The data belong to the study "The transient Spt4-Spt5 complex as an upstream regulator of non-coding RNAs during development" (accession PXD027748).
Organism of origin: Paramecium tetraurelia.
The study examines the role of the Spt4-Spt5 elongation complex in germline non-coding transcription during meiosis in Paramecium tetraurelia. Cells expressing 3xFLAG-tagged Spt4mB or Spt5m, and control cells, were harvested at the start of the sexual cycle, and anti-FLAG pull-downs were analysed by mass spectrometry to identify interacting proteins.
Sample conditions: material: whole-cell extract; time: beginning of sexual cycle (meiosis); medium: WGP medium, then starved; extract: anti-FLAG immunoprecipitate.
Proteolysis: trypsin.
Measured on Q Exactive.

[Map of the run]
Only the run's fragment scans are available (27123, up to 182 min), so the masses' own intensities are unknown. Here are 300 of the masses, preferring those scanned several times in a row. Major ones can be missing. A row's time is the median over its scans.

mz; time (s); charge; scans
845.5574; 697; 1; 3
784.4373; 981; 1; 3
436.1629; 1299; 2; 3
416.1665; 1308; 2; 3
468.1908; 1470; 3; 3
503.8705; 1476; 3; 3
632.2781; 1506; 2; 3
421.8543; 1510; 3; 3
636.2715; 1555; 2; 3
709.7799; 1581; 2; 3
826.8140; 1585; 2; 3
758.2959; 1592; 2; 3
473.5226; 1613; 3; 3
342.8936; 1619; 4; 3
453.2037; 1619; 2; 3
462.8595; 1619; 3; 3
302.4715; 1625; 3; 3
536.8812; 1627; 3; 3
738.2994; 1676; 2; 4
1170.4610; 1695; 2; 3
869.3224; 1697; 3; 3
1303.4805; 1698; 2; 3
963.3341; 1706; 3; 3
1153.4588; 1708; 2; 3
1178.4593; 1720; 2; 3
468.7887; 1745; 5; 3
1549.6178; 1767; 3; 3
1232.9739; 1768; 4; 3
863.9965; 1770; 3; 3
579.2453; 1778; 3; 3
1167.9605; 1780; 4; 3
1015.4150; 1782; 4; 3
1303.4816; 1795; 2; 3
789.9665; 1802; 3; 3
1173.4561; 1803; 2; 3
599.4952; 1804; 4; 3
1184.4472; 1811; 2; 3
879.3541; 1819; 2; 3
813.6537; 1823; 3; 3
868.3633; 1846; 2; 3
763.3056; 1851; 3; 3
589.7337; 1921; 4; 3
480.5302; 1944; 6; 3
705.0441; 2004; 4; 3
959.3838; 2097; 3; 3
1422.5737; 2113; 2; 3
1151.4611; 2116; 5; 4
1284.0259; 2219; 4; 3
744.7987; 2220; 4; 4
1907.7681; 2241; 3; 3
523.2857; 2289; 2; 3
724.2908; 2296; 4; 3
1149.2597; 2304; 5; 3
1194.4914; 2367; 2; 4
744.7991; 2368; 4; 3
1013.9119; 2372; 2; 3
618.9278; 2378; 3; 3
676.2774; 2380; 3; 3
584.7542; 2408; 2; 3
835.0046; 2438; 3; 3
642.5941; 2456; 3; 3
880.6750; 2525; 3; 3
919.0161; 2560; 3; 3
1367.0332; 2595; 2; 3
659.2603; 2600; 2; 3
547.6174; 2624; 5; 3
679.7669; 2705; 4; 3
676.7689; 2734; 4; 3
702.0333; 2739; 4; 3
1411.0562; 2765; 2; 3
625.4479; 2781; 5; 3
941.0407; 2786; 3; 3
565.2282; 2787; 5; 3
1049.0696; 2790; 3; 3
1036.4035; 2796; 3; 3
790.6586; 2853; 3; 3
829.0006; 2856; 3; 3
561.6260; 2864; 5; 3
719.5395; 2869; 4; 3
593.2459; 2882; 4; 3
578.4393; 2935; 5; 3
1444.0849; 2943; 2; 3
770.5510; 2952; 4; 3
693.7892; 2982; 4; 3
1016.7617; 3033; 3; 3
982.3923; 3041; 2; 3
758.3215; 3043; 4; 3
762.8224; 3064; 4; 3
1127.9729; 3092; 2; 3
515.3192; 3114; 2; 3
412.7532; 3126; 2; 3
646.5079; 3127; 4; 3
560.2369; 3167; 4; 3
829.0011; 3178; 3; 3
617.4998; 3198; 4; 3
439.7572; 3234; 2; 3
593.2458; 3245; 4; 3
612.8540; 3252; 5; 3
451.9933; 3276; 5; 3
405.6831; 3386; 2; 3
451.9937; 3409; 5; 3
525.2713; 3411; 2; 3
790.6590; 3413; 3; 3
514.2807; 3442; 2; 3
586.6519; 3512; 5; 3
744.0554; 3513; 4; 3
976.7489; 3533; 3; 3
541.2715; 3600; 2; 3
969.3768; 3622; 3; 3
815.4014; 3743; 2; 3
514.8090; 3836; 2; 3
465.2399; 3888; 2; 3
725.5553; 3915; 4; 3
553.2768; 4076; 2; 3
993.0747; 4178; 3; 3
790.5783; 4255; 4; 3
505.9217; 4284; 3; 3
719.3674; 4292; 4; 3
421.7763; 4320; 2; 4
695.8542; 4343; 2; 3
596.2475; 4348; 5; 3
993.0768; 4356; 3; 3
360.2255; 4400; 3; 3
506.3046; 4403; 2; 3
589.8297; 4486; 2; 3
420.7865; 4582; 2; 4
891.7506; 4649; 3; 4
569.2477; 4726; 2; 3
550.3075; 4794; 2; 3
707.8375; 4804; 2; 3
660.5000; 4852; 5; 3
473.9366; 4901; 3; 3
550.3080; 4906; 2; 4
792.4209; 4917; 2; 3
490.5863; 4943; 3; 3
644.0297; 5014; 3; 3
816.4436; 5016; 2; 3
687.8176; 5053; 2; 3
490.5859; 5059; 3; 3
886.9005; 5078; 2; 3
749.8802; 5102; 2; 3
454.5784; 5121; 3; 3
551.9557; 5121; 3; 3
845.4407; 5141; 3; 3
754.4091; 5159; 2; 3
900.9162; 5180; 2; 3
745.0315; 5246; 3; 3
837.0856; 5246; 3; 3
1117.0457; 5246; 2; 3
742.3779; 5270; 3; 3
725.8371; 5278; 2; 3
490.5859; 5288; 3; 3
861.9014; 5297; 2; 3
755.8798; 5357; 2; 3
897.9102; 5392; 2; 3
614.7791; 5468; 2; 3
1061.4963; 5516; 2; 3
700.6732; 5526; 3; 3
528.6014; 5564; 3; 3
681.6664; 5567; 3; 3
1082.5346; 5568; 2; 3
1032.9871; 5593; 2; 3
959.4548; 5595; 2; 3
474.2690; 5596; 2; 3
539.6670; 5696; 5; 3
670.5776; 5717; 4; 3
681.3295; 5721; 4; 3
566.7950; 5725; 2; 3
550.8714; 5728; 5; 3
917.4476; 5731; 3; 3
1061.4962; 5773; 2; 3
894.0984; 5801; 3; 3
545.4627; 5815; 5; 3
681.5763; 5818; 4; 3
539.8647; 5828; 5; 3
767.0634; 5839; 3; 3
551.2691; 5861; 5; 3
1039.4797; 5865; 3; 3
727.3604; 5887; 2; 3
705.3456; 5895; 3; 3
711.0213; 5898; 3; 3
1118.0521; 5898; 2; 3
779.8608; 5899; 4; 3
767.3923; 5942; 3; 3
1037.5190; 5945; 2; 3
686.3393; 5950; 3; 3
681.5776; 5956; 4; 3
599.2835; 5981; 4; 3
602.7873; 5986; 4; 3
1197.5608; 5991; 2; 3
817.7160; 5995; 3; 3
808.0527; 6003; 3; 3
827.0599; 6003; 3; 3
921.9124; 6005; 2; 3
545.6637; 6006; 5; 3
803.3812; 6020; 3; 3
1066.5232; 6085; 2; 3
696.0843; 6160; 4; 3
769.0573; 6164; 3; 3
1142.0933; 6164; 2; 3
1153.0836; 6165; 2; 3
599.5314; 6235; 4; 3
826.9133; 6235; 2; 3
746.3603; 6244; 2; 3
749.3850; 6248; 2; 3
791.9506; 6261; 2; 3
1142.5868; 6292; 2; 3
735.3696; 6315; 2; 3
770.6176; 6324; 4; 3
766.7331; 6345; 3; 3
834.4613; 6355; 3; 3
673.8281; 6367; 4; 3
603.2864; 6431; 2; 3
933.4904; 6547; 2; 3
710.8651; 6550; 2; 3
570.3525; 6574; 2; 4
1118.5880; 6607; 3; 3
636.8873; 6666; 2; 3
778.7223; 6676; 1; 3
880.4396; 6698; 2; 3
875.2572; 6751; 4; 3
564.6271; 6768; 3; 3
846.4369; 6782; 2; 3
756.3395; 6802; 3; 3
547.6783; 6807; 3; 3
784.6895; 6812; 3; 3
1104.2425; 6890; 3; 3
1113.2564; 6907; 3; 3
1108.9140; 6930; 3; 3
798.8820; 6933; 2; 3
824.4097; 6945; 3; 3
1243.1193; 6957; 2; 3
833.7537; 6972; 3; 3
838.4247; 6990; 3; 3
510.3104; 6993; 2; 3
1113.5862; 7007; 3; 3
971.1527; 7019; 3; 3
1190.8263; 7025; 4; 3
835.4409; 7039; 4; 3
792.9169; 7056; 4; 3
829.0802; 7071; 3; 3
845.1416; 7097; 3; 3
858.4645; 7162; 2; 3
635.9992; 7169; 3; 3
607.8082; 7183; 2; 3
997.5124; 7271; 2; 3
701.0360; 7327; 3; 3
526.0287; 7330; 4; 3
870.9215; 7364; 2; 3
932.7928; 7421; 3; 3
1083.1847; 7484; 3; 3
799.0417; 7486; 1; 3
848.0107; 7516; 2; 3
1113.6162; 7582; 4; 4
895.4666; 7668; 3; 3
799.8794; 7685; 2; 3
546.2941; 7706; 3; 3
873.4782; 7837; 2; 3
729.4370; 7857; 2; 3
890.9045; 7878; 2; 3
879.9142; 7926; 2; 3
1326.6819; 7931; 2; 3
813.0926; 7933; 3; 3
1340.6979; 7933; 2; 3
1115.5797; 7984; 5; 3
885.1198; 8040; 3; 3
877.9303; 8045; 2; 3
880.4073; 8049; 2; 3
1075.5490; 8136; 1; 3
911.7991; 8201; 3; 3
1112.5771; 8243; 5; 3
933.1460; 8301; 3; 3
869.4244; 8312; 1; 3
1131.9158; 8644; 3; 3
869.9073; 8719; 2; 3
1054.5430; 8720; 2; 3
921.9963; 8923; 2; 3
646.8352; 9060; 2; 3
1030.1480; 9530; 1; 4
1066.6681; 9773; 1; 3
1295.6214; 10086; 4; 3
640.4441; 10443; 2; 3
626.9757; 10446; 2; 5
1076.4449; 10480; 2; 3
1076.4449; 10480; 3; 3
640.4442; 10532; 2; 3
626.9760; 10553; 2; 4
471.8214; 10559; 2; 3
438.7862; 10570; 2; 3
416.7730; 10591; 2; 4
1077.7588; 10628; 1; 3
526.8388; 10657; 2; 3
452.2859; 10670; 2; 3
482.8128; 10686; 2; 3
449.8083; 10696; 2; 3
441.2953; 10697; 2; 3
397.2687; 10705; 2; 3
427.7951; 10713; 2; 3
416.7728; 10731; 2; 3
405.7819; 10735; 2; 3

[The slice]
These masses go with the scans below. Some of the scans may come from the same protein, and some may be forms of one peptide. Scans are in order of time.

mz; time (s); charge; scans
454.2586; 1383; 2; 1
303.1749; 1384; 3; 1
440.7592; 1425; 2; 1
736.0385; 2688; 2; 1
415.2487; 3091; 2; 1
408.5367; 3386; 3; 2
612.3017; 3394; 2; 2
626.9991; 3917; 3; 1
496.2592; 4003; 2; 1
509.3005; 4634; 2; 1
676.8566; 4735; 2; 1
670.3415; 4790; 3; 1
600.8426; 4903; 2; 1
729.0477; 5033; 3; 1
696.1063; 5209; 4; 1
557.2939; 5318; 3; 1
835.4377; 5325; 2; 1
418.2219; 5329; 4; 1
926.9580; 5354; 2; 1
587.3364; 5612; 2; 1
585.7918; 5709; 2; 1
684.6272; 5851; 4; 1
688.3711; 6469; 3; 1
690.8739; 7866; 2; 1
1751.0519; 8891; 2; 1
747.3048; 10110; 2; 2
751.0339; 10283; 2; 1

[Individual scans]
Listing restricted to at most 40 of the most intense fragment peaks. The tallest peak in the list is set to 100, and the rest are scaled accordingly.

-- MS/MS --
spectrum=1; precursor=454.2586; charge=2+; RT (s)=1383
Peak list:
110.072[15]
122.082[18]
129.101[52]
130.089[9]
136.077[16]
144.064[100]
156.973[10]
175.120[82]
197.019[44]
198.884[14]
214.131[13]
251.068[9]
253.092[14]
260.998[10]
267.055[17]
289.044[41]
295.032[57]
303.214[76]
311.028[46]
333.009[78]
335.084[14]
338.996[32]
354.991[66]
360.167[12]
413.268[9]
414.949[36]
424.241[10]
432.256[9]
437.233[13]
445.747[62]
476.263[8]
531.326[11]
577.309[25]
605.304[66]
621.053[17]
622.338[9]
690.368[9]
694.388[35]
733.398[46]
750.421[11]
Putative IDs:
  GRYVEKR, very high
From: 60S ribosomal protein L21 (GSPATT00014625001, A0D9H8)
What each peak is: Y immonium 136.077, y1 175.120, b2 214.131, y2 303.214, b3-NH3 360.167, y3 432.256, parent-NH3(2+) 445.747, b4 476.263, y4 531.326, a5 577.309, b5 605.304, y5 694.388, b6 733.398

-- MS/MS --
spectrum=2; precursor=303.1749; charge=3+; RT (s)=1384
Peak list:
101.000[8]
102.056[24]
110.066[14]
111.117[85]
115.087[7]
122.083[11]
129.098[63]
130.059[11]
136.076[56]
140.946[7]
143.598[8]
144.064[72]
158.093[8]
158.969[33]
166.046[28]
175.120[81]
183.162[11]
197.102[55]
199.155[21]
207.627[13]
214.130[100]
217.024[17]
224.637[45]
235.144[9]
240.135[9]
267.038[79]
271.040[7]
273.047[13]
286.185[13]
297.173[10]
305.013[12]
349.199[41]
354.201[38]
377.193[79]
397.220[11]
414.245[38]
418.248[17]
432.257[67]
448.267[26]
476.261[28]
The same neutral mass as scan 1, at another charge and at about the same time. The peaks in common include that scan's b2, b4, y1 and y3.
Putative IDs:
  GRYVEKR, high
From: 60S ribosomal protein L21 (GSPATT00014625001, A0D9H8)
What each peak is: E immonium 102.056, Y immonium 136.076, y2-NH3(2+) 143.598, y1-NH3 158.093, y1 175.120, b2-NH3 197.102, y3-H2O(2+) 207.627, b2 214.130, y2-NH3 286.185, parent-H2O(3+) 297.173, a3 349.199, b3 377.193, y3-H2O 414.245, y3 432.257, a4 448.267, b4 476.261

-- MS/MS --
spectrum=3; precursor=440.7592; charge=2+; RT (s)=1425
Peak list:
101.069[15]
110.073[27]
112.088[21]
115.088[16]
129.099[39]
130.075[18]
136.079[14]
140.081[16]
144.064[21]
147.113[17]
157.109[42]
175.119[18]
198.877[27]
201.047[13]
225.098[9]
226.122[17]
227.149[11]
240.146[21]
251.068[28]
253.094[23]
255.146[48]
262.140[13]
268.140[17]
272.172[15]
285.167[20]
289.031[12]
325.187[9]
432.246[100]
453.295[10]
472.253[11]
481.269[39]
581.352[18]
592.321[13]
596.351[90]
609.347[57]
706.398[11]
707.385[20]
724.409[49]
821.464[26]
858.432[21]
Putative IDs:
  RQPVQPR, high
From: 60S ribosomal protein L21 (GSPATT00014625001, A0D9H8)
What each peak is: R-NH3 immonium 112.088, y1-H2O 157.109, y1 175.119, y2-NH3 255.146, b2-NH3 268.140, y2 272.172, b2 285.167, int QPV 325.187, parent-NH3(2+) 432.246, a5 581.352, b5-NH3 592.321, y5 596.351, b5 609.347, b6 706.398, y6-NH3 707.385, y6 724.409

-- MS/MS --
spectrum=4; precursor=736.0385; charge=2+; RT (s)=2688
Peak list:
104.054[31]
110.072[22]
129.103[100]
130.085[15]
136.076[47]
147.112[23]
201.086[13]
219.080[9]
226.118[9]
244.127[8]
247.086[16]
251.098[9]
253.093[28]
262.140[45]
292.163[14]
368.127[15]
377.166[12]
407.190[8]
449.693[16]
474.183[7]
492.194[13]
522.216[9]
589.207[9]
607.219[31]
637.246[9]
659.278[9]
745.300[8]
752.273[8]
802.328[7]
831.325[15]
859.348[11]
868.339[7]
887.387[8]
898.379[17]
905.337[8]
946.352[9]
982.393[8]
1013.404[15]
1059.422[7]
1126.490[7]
Putative IDs: none found

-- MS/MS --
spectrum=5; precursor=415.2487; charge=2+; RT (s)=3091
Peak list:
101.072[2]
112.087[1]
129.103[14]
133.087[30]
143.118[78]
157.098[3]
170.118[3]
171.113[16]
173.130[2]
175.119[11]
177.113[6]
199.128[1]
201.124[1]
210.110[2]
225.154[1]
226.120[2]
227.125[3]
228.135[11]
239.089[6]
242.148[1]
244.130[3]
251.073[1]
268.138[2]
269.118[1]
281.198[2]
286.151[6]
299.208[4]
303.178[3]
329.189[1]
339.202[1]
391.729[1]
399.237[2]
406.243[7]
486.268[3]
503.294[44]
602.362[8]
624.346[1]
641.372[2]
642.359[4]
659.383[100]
Putative IDs:
  GIGVSLQR, very high
From: 60S ribosomal protein L21 (GSPATT00014625001, A0D9H8)
What each peak is: Q immonium 101.072, R-NH3 immonium 112.087, int GV-CO 129.103, a2 143.118, int GV 157.098, b2 171.113, int SL-CO 173.130, y1 175.119, int SL 201.124, int GVS-H2O 226.120, b3 228.135, int LQ 242.148, int GVS 244.130, y2-NH3 286.151, y2 303.178, y3-NH3 399.237, parent-H2O(2+) 406.243, y4-NH3 486.268, y4 503.294, y5 602.362, y6-H2O 641.372, y6-NH3 642.359, y6 659.383

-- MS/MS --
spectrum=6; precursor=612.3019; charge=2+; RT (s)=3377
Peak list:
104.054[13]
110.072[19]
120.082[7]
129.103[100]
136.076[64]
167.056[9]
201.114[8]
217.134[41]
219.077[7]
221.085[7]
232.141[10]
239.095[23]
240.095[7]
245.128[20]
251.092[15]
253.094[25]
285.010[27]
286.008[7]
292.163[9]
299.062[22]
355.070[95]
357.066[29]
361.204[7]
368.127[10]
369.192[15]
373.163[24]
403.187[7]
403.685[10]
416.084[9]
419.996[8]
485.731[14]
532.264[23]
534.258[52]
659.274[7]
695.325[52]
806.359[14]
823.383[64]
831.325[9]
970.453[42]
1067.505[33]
Putative IDs:
  GVPFQYYHGR, very high
From: 60S ribosomal protein L21 (GSPATT00014625001, A0D9H8)
What each peak is: H immonium 110.072, F immonium 120.082, a2 129.103, Y immonium 136.076, int PF-CO 217.134, y2 232.141, int PF 245.128, y6-NH3(2+) 403.685, y7(2+) 485.731, y4 532.264, y8(2+) 534.258, y5 695.325, y6-NH3 806.359, y6 823.383, y7 970.453, y8 1067.505

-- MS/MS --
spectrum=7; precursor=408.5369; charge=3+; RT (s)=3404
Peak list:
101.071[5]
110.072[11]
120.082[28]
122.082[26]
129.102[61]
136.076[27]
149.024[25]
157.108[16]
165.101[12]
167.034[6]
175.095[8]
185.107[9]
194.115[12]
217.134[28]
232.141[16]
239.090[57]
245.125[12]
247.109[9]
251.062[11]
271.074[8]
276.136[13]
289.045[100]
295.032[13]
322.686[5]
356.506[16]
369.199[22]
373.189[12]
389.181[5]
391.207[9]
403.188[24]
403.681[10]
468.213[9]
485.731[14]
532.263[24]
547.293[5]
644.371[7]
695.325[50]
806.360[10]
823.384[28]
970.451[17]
Same neutral mass as scan 6, at another charge and at about the same time. Shared peaks include that scan's y2, y4, y5, y6, y7 and y7(2+).
Putative IDs:
  GVPFQYYHGR, very high
From: 60S ribosomal protein L21 (GSPATT00014625001, A0D9H8)
What each peak is: Q immonium 101.071, H immonium 110.072, F immonium 120.082, a2 129.102, Y immonium 136.076, y1-H2O 157.108, y2 232.141, int FQ 276.136, y8(3+) 356.506, y3 369.199, int PFQ 373.189, y6-NH3(2+) 403.681, y7(2+) 485.731, y4 532.263, y5 695.325, y6-NH3 806.360, y6 823.384, y7 970.451

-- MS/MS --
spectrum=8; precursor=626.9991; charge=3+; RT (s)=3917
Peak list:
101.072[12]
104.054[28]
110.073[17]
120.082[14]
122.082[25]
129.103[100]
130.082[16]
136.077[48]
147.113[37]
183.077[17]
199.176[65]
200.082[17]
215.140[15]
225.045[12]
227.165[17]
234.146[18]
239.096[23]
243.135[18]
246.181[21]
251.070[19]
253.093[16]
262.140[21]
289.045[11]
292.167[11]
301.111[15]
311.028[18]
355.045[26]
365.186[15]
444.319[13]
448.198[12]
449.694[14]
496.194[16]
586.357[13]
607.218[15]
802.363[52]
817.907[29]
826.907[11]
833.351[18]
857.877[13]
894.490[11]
Putative IDs:
  IIQEGSDKNSFTDVVVK, high
From: Succinate--CoA ligase [ADP-forming] subunit beta, mitochondrial (GSPATT00009157001, A0CPP8)
What each peak is: Q immonium 101.072, F immonium 120.082, y1-H2O 129.103, y1 147.113, y2 246.181, y4 444.319, y15-H2O(2+) 817.907, y15(2+) 826.907, y8 894.490

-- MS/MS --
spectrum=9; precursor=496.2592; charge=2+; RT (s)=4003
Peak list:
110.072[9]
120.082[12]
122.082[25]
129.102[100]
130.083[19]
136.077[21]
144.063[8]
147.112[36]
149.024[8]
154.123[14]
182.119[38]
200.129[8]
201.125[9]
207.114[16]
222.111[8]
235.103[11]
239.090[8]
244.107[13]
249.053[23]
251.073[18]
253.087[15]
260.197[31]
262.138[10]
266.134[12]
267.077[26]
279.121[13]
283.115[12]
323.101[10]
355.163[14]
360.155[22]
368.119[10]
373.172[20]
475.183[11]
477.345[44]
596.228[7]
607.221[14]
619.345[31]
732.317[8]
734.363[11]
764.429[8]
Putative IDs:
  (+42.01)-SKDPFDIK, moderate
From: DNA/RNA-binding protein Alba-like domain-containing protein (GSPATT00013277001, A0D444), if the peptide is right
What each peak is: F immonium 120.082, y1-H2O 129.102, y1 147.112, y2 260.197, b3-H2O 355.163, int DPF 360.155, b3 373.172, int DPFD 475.183, y5 619.345, b6 732.317, y6 734.363

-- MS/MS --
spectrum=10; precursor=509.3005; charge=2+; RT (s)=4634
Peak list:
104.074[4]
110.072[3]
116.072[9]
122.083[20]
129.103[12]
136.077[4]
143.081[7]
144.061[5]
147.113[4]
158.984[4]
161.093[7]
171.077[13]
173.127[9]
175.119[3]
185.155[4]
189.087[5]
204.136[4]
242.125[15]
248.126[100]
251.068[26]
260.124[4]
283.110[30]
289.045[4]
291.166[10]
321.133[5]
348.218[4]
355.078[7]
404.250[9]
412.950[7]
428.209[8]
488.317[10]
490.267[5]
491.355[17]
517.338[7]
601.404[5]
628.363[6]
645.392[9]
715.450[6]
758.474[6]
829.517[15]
Putative IDs:
  STALQILSGK, very high
From: Uncharacterized protein (GSPATT00013560001, A0D4Z6)
What each peak is: y1-H2O 129.103, y1 147.113, a2 161.093, b2-H2O 171.077, b2 189.087, y2 204.136, b3 260.124, y3 291.166, y4 404.250, y5 517.338, y6-NH3 628.363, y6 645.392, y7 758.474, y8 829.517

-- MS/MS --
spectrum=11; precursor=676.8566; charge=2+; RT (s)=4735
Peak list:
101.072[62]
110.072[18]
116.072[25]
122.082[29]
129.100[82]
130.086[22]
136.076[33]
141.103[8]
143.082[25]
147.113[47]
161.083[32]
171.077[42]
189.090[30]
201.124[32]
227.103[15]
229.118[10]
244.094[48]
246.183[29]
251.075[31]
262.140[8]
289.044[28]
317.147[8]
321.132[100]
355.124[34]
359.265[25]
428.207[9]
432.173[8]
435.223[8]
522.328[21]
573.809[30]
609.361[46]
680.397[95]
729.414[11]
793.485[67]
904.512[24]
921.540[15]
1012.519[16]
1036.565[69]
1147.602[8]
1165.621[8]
Putative IDs:
  STQDQIASYLVK, very high
From: DNA/RNA-binding protein Alba-like domain-containing protein (GSPATT00013277001, A0D444)
What each peak is: Q immonium 101.072, y1-NH3 130.086, Y immonium 136.076, y1 147.113, b2-H2O 171.077, b2 189.090, int QD 244.094, y2 246.183, b3 317.147, y3 359.265, b4 432.173, int IASY 435.223, y4 522.328, y10-H2O(2+) 573.809, y5 609.361, y6 680.397, y7 793.485, y8-NH3 904.512, y8 921.540, y9 1036.565, y10-NH3 1147.602

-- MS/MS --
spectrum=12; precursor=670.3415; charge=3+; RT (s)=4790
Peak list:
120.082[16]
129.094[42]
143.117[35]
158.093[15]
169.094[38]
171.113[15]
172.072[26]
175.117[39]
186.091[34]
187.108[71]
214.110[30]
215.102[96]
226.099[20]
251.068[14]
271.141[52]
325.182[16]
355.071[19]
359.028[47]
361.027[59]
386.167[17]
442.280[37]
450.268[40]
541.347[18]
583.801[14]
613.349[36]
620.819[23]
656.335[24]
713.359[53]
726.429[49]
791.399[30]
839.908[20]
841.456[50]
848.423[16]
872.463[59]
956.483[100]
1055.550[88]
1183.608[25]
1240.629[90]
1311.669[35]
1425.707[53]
Putative IDs:
  VDVNGVNAGQVDDLYFKR, very high
From: 60S ribosomal protein L6 (GSPATT00006328001, A0C4W2)
What each peak is: F immonium 120.082, y1-NH3 158.093, int NG 172.072, y1 175.117, a2 187.108, b2 215.102, int VNG 271.141, int DVNG 386.167, y9-NH3(2+) 583.801, y4 613.349, y10(2+) 620.819, y11(2+) 656.335, y12(2+) 713.359, y5 726.429, y14(2+) 791.399, y15-NH3(2+) 839.908, y6 841.456, y15(2+) 848.423, y7 956.483, y8 1055.550, y9 1183.608, y10 1240.629, y11 1311.669, y12 1425.707

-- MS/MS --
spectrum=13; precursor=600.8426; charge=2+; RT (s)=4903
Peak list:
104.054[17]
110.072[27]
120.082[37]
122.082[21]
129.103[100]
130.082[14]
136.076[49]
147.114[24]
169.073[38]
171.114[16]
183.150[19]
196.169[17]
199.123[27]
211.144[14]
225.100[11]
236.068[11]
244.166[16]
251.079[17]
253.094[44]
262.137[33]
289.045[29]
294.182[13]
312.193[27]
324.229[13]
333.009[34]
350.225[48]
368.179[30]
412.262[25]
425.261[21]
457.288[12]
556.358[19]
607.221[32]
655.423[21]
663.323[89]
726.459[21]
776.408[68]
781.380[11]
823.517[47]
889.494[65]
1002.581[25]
Putative IDs:
  TPILLGATAGMR, high
From: Uncharacterized protein (GSPATT00031501001, A0BRV3)
What each peak is: M immonium 104.054, a2 171.114, b3-H2O 294.182, b3 312.193, int PIL 324.229, y7 663.323, y8 776.408, y9 889.494, y10 1002.581

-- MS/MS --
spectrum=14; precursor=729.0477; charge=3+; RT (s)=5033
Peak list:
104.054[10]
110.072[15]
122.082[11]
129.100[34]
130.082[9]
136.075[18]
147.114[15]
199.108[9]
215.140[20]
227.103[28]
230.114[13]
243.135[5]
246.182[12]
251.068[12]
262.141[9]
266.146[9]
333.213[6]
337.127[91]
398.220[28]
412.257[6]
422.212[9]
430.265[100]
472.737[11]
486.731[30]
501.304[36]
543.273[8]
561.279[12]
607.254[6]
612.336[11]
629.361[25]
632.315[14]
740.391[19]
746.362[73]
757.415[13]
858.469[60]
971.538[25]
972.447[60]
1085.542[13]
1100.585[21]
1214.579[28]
Putative IDs:
  LFHYANPEIEITQQAPSVK, very high
From: Uncharacterized protein (GSPATT00031501001, A0BRV3)
What each peak is: H immonium 110.072, Y immonium 136.075, y1 147.114, int PE-CO 199.108, int IT 215.140, int PE 227.103, int TQ 230.114, int EI 243.135, y2 246.182, y3 333.213, b3 398.220, y4-H2O 412.257, b7(2+) 422.212, y4 430.265, b8(2+) 486.731, y5 501.304, b9(2+) 543.273, b4 561.279, y6-NH3 612.336, y6 629.361, b5 632.315, y7-NH3 740.391, b6 746.362, y7 757.415, y8 858.469, y9 971.538, b8 972.447, b9 1085.542, y10 1100.585, b10 1214.579

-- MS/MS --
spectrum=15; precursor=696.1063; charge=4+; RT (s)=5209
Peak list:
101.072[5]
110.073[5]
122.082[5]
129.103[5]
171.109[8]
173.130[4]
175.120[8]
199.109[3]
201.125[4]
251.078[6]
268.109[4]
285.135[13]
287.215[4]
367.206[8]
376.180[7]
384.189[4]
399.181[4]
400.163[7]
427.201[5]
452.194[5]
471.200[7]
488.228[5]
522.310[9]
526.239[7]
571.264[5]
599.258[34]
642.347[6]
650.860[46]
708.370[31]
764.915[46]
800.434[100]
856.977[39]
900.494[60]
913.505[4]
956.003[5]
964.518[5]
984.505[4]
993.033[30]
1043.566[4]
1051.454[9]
Putative IDs:
  FHDAQPTGQSIALDQEIFNQPIRR, very high
From: Large ribosomal subunit protein uL4m (GSPATT00009437001, A0CQM2)
What each peak is: Q immonium 101.072, H immonium 110.073, int SI-CO 173.130, y1 175.120, int PT 199.109, int SI 201.125, b2 285.135, int QPTG 384.189, b7(2+) 399.181, b3 400.163, b4 471.200, y8(2+) 522.310, b10-H2O(2+) 526.239, a5 571.264, b5 599.258, y10-NH3(2+) 642.347, y10(2+) 650.860, y11(2+) 708.370, y12(2+) 764.915, y13(2+) 800.434, y14(2+) 856.977, y15(2+) 900.494, y7-NH3 913.505, y16-NH3(2+) 956.003, y16(2+) 964.518, y17(2+) 993.033, y18(2+) 1043.566, b10-H2O 1051.454

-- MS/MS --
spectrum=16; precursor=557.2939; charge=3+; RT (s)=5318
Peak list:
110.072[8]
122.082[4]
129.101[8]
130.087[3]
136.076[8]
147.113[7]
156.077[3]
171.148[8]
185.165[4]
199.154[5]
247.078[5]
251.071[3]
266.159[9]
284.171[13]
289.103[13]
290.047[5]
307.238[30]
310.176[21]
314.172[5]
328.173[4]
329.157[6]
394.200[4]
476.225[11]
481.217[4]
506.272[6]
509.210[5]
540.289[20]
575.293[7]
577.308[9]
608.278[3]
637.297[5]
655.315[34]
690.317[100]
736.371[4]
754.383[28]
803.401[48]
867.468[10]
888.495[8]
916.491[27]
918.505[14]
Putative IDs:
  RGDFVDILVDGAQHK, very high
From: 60S ribosomal protein L21 (GSPATT00014625001, A0D9H8)
What each peak is: H immonium 110.072, y1-H2O 129.101, y1-NH3 130.087, y1 147.113, b3-H2O(2+) 156.077, y2-H2O 266.159, y2 284.171, b3 329.157, b4 476.225, y5 540.289, b5 575.293, y6 655.315, b6 690.317, y7-H2O 736.371, y7 754.383, b7 803.401, y8 867.468, a8 888.495, b8 916.491

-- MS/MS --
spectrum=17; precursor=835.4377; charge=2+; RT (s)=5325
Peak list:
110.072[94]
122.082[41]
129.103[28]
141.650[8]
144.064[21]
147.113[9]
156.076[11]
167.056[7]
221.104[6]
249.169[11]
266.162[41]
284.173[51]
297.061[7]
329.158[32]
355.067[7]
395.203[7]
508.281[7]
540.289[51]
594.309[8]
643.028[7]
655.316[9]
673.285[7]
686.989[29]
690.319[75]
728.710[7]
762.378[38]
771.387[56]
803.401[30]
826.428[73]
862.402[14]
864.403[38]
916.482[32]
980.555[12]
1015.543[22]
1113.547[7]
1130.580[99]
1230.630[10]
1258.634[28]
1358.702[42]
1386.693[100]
The same neutral mass as scan 16, in a different charge state and at about the same time. Shared peaks include that scan's b3, b6, b7, b8, y1, y2, y5 and y6.
Putative IDs:
  RGDFVDILVDGAQHK, very high
From: 60S ribosomal protein L21 (GSPATT00014625001, A0D9H8)
What each peak is: H immonium 110.072, y1-H2O 129.103, y1 147.113, y2-H2O 266.162, y2 284.173, b3 329.158, y3-NH3 395.203, b9(2+) 508.281, y5 540.289, b11(2+) 594.309, y6 655.316, b6-NH3 673.285, b6 690.319, b14(2+) 762.378, b7 803.401, parent-H2O(2+) 826.428, b8 916.482, y9 980.555, b9 1015.543, b10-NH3 1113.547, b10 1130.580, b12 1258.634, a13 1358.702, b13 1386.693

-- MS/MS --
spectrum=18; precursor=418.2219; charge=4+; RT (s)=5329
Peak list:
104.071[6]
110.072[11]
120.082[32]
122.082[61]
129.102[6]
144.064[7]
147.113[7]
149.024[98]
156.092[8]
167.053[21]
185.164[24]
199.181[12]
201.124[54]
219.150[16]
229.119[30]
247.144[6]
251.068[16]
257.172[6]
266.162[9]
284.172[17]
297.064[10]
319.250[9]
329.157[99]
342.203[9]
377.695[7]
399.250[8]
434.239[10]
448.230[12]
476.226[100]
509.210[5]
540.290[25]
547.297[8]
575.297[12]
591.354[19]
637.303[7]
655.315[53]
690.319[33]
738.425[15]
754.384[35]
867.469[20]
Same neutral mass as scan 16, in a different charge state and at about the same time. Recurring here: scan 16's b5, b6, y1, y2, y5, y6, y7 and y8.
Putative IDs:
  RGDFVDILVDGAQHK, very high
From: 60S ribosomal protein L21 (GSPATT00014625001, A0D9H8)
What each peak is: H immonium 110.072, F immonium 120.082, y1-H2O 129.102, y1 147.113, int DI-CO 201.124, int FV-CO 219.150, int DI 229.119, int FV 247.144, y2-H2O 266.162, y2 284.172, b3 329.157, int DIL 342.203, y7(2+) 377.695, y8(2+) 434.239, a4 448.230, b4 476.226, y5 540.290, a5 547.297, b5 575.297, y6-H2O 637.303, y6 655.315, b6 690.319, y7 754.384, y8 867.469

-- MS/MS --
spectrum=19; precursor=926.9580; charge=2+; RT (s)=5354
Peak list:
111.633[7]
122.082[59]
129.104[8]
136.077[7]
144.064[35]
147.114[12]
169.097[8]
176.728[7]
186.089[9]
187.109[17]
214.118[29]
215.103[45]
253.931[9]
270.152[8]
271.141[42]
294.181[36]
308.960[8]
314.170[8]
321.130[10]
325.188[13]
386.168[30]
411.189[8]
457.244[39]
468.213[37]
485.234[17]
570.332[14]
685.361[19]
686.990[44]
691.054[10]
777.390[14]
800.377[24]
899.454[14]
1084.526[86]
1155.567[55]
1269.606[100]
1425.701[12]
Compared with scan 12, this peptide measures about 156.10 Da lighter. Shared peaks include that scan's b2. Shifted by that mass: scan 12's y4 to 457.244 (y3 here), y5 to 570.332 (y4 here), y6 to 685.361 (y5 here), y7 to 800.377 (y6 here), y8 to 899.454 (y7 here).
Putative IDs:
  VDVNGVNAGQVDDLYFK, very high
From: 60S ribosomal protein L6 (GSPATT00006328001, A0C4W2)
What each peak is: y1-H2O 129.104, Y immonium 136.077, y1 147.114, int NA 186.089, a2 187.109, int VN 214.118, b2 215.103, int VNG 271.141, y2 294.181, b3 314.170, int DVNG 386.168, b4-NH3 411.189, y3 457.244, b5-NH3 468.213, b5 485.234, y4 570.332, y5 685.361, y6 800.377, y7 899.454, y9 1084.526, y10 1155.567, y11 1269.606, y13 1425.701

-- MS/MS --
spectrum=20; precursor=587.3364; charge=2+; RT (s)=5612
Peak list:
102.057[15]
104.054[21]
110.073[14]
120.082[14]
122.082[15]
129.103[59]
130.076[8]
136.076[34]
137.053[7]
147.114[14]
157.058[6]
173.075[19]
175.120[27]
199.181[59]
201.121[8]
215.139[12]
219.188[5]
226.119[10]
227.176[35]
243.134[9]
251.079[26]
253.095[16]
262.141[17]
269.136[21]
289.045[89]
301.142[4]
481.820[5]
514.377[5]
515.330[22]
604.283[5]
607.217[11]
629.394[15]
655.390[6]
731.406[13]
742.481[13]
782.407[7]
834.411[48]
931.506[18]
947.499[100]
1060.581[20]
Putative IDs:
  ILLCTDVLQR, very high
From: ATP-dependent RNA helicase (GSPATT00010920001, A0CVD5)
What each peak is: y1 175.120, a2 199.181, b2 227.176, y4 515.330, y6 731.406, y7 834.411, y8 947.499, y9 1060.581

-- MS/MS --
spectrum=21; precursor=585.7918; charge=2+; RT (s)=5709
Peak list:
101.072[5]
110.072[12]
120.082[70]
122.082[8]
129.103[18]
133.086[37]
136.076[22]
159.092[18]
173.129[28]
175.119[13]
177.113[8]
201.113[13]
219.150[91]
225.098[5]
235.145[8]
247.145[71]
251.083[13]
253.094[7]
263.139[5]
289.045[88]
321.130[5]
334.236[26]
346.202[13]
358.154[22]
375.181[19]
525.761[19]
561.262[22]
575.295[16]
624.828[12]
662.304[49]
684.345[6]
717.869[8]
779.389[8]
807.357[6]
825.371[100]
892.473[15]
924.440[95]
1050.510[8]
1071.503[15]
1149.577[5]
Putative IDs:
  VFVYTWPCR, very high
From: Uncharacterized protein (GSPATT00031501001, A0BRV3)
What each peak is: F immonium 120.082, Y immonium 136.076, W immonium 159.092, y1 175.119, a2 219.150, int VY-CO 235.145, b2 247.145, int VY 263.139, y3-NH3 358.154, y3 375.181, y4 561.262, y5 662.304, y6-H2O 807.357, y6 825.371, y7 924.440, y8 1071.503

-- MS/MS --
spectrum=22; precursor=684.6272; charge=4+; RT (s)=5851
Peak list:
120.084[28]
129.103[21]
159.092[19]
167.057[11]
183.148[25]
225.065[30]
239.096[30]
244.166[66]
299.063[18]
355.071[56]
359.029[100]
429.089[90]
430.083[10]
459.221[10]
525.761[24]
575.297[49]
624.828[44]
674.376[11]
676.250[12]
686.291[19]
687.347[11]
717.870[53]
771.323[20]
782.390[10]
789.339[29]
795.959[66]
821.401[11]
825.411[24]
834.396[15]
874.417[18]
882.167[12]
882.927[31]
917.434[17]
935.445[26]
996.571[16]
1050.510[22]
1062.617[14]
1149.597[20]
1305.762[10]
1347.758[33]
Putative IDs:
  KAETEQFTPIPTSPVLGPIKIEDPK, high
From: Iron-binding zinc finger CDGSH type domain-containing protein (GSPATT00001962001, A0D7A3)
What each peak is: y1-H2O 129.103, y2 244.166, b8-H2O(2+) 459.221, y15(2+) 795.959, b7 834.396, b8-H2O 917.434, b8 935.445, y9 996.571, y12 1305.762

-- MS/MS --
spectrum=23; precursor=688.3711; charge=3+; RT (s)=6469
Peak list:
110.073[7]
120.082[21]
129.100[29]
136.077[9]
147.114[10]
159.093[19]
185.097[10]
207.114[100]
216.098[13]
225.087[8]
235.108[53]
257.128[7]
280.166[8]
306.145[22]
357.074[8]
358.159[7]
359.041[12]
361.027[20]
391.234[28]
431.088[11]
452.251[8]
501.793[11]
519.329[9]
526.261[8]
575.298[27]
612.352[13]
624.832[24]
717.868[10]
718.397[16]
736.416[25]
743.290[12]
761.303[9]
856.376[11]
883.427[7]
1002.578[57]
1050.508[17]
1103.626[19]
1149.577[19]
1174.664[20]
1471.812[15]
Putative IDs:
  SFAANTPSLATPWSLKPFK, very high
From: Large ribosomal subunit protein uL4m (GSPATT00009437001, A0CQM2)
What each peak is: F immonium 120.082, y1 147.114, W immonium 159.093, a2 207.114, int NT 216.098, b2 235.108, b3 306.145, y3 391.234, y8(2+) 501.793, y4 519.329, int PWSLK 612.352, y13(2+) 736.416, y8 1002.578, y9 1103.626, y10 1174.664

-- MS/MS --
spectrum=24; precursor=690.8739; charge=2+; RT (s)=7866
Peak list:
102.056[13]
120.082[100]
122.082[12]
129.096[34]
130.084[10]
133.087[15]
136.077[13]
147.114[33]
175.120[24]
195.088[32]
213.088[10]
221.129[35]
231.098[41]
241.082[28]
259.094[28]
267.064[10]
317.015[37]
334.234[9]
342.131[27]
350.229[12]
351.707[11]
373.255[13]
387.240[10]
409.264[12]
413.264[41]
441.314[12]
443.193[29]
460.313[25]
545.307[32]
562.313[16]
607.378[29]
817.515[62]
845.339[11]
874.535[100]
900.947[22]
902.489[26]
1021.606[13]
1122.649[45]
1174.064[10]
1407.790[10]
Putative IDs:
  EETFGPLFSLIK, very high
From: Aldehyde dehydrogenase domain-containing protein (GSPATT00018879001, A0DNR6)
What each peak is: a1 102.056, F immonium 120.082, y1-NH3 130.084, y1 147.114, a2 231.098, b2-H2O 241.082, b2 259.094, b3-H2O 342.131, y7(2+) 409.264, y4 460.313, y5 607.378, y7 817.515, y8 874.535, y9 1021.606, y10 1122.649

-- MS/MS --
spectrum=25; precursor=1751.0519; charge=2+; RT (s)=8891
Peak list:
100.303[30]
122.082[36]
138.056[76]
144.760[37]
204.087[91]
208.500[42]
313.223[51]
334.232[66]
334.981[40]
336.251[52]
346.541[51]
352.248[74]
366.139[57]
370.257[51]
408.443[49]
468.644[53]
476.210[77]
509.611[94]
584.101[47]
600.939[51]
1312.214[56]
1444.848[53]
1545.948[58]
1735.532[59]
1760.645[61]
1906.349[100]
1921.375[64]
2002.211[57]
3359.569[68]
Putative IDs: no confident match

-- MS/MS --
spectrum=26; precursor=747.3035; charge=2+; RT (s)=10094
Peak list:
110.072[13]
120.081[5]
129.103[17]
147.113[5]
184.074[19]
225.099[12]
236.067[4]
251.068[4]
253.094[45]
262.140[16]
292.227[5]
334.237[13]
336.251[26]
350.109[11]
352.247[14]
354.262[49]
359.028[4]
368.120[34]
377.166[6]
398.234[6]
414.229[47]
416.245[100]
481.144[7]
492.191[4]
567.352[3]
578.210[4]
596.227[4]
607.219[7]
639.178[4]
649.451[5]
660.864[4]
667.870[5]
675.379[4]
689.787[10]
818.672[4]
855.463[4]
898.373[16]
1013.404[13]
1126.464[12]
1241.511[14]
Putative IDs: no reliable match

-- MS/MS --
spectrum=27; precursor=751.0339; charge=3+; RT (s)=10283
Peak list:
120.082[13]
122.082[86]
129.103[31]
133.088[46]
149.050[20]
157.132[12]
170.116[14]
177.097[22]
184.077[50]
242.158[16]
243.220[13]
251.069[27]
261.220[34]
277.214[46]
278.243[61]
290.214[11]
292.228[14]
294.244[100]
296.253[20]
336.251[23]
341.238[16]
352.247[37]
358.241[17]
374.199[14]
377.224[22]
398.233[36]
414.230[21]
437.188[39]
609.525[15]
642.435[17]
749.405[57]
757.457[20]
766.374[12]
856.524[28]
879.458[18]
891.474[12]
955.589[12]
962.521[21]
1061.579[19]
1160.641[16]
Putative IDs: not identified

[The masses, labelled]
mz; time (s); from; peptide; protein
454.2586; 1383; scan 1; GRYVEKR; 60S ribosomal protein L21 (A0D9H8)
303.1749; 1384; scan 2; GRYVEKR; 60S ribosomal protein L21 (A0D9H8)
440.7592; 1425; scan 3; RQPVQPR; 60S ribosomal protein L21 (A0D9H8)
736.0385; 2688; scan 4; not assigned; -
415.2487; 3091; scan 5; GIGVSLQR; 60S ribosomal protein L21 (A0D9H8)
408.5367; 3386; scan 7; GVPFQYYHGR; 60S ribosomal protein L21 (A0D9H8)
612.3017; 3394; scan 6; GVPFQYYHGR; 60S ribosomal protein L21 (A0D9H8)
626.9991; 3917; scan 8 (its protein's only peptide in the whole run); IIQEGSDKNSFTDVVVK; Succinate--CoA ligase [ADP-forming] subunit beta, mitochondrial (A0CPP8) (rests on one peptide)
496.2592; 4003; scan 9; (+42.01)-SKDPFDIK (uncertain); DNA/RNA-binding protein Alba-like domain-containing protein (A0D444), if the peptide is right
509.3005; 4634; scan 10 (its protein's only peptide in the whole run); STALQILSGK; Uncharacterized protein (A0D4Z6) (rests on one peptide)
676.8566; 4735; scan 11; STQDQIASYLVK; DNA/RNA-binding protein Alba-like domain-containing protein (A0D444)
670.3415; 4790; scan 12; VDVNGVNAGQVDDLYFKR; 60S ribosomal protein L6 (A0C4W2)
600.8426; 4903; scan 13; TPILLGATAGMR; Uncharacterized protein (A0BRV3)
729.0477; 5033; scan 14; LFHYANPEIEITQQAPSVK; Uncharacterized protein (A0BRV3)
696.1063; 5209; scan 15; FHDAQPTGQSIALDQEIFNQPIRR; Large ribosomal subunit protein uL4m (A0CQM2)
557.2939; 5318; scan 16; RGDFVDILVDGAQHK; 60S ribosomal protein L21 (A0D9H8)
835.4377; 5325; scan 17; RGDFVDILVDGAQHK; 60S ribosomal protein L21 (A0D9H8)
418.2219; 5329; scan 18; RGDFVDILVDGAQHK; 60S ribosomal protein L21 (A0D9H8)
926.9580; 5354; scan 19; VDVNGVNAGQVDDLYFK; 60S ribosomal protein L6 (A0C4W2)
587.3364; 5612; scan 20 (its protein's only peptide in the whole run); ILLCTDVLQR; ATP-dependent RNA helicase (A0CVD5) (rests on one peptide)
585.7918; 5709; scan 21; VFVYTWPCR; Uncharacterized protein (A0BRV3)
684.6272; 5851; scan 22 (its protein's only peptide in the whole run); KAETEQFTPIPTSPVLGPIKIEDPK; Iron-binding zinc finger CDGSH type domain-containing protein (A0D7A3) (rests on one peptide)
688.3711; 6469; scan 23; SFAANTPSLATPWSLKPFK; Large ribosomal subunit protein uL4m (A0CQM2)
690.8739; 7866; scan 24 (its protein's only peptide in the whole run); EETFGPLFSLIK; Aldehyde dehydrogenase domain-containing protein (A0DNR6) (rests on one peptide)
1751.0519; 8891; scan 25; not assigned; -
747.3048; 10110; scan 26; not assigned; -
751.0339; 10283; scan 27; not assigned; -

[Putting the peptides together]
- Scans 1, 2, 3, 5, 6, 7, 16, 17 and 18: 5 peptides of 60S ribosomal protein L21 (GSPATT00014625001, A0D9H8). These scans cover residues 36-60, 71-78, 82-88 and 130-136 of its 158 residues.
- Scans 12 and 19: 2 peptides of 60S ribosomal protein L6 (GSPATT00006328001, A0C4W2). These scans cover residues 76-93 of its 169 residues.
- Scans 13, 14 and 21: 3 peptides of Uncharacterized protein (GSPATT00031501001, A0BRV3). These scans cover residues 131-158 and 196-207 of its 550 residues.
- Scans 15 and 23: 2 peptides of Large ribosomal subunit protein uL4m (GSPATT00009437001, A0CQM2). These scans cover residues 12-30 and 40-63 of its 318 residues.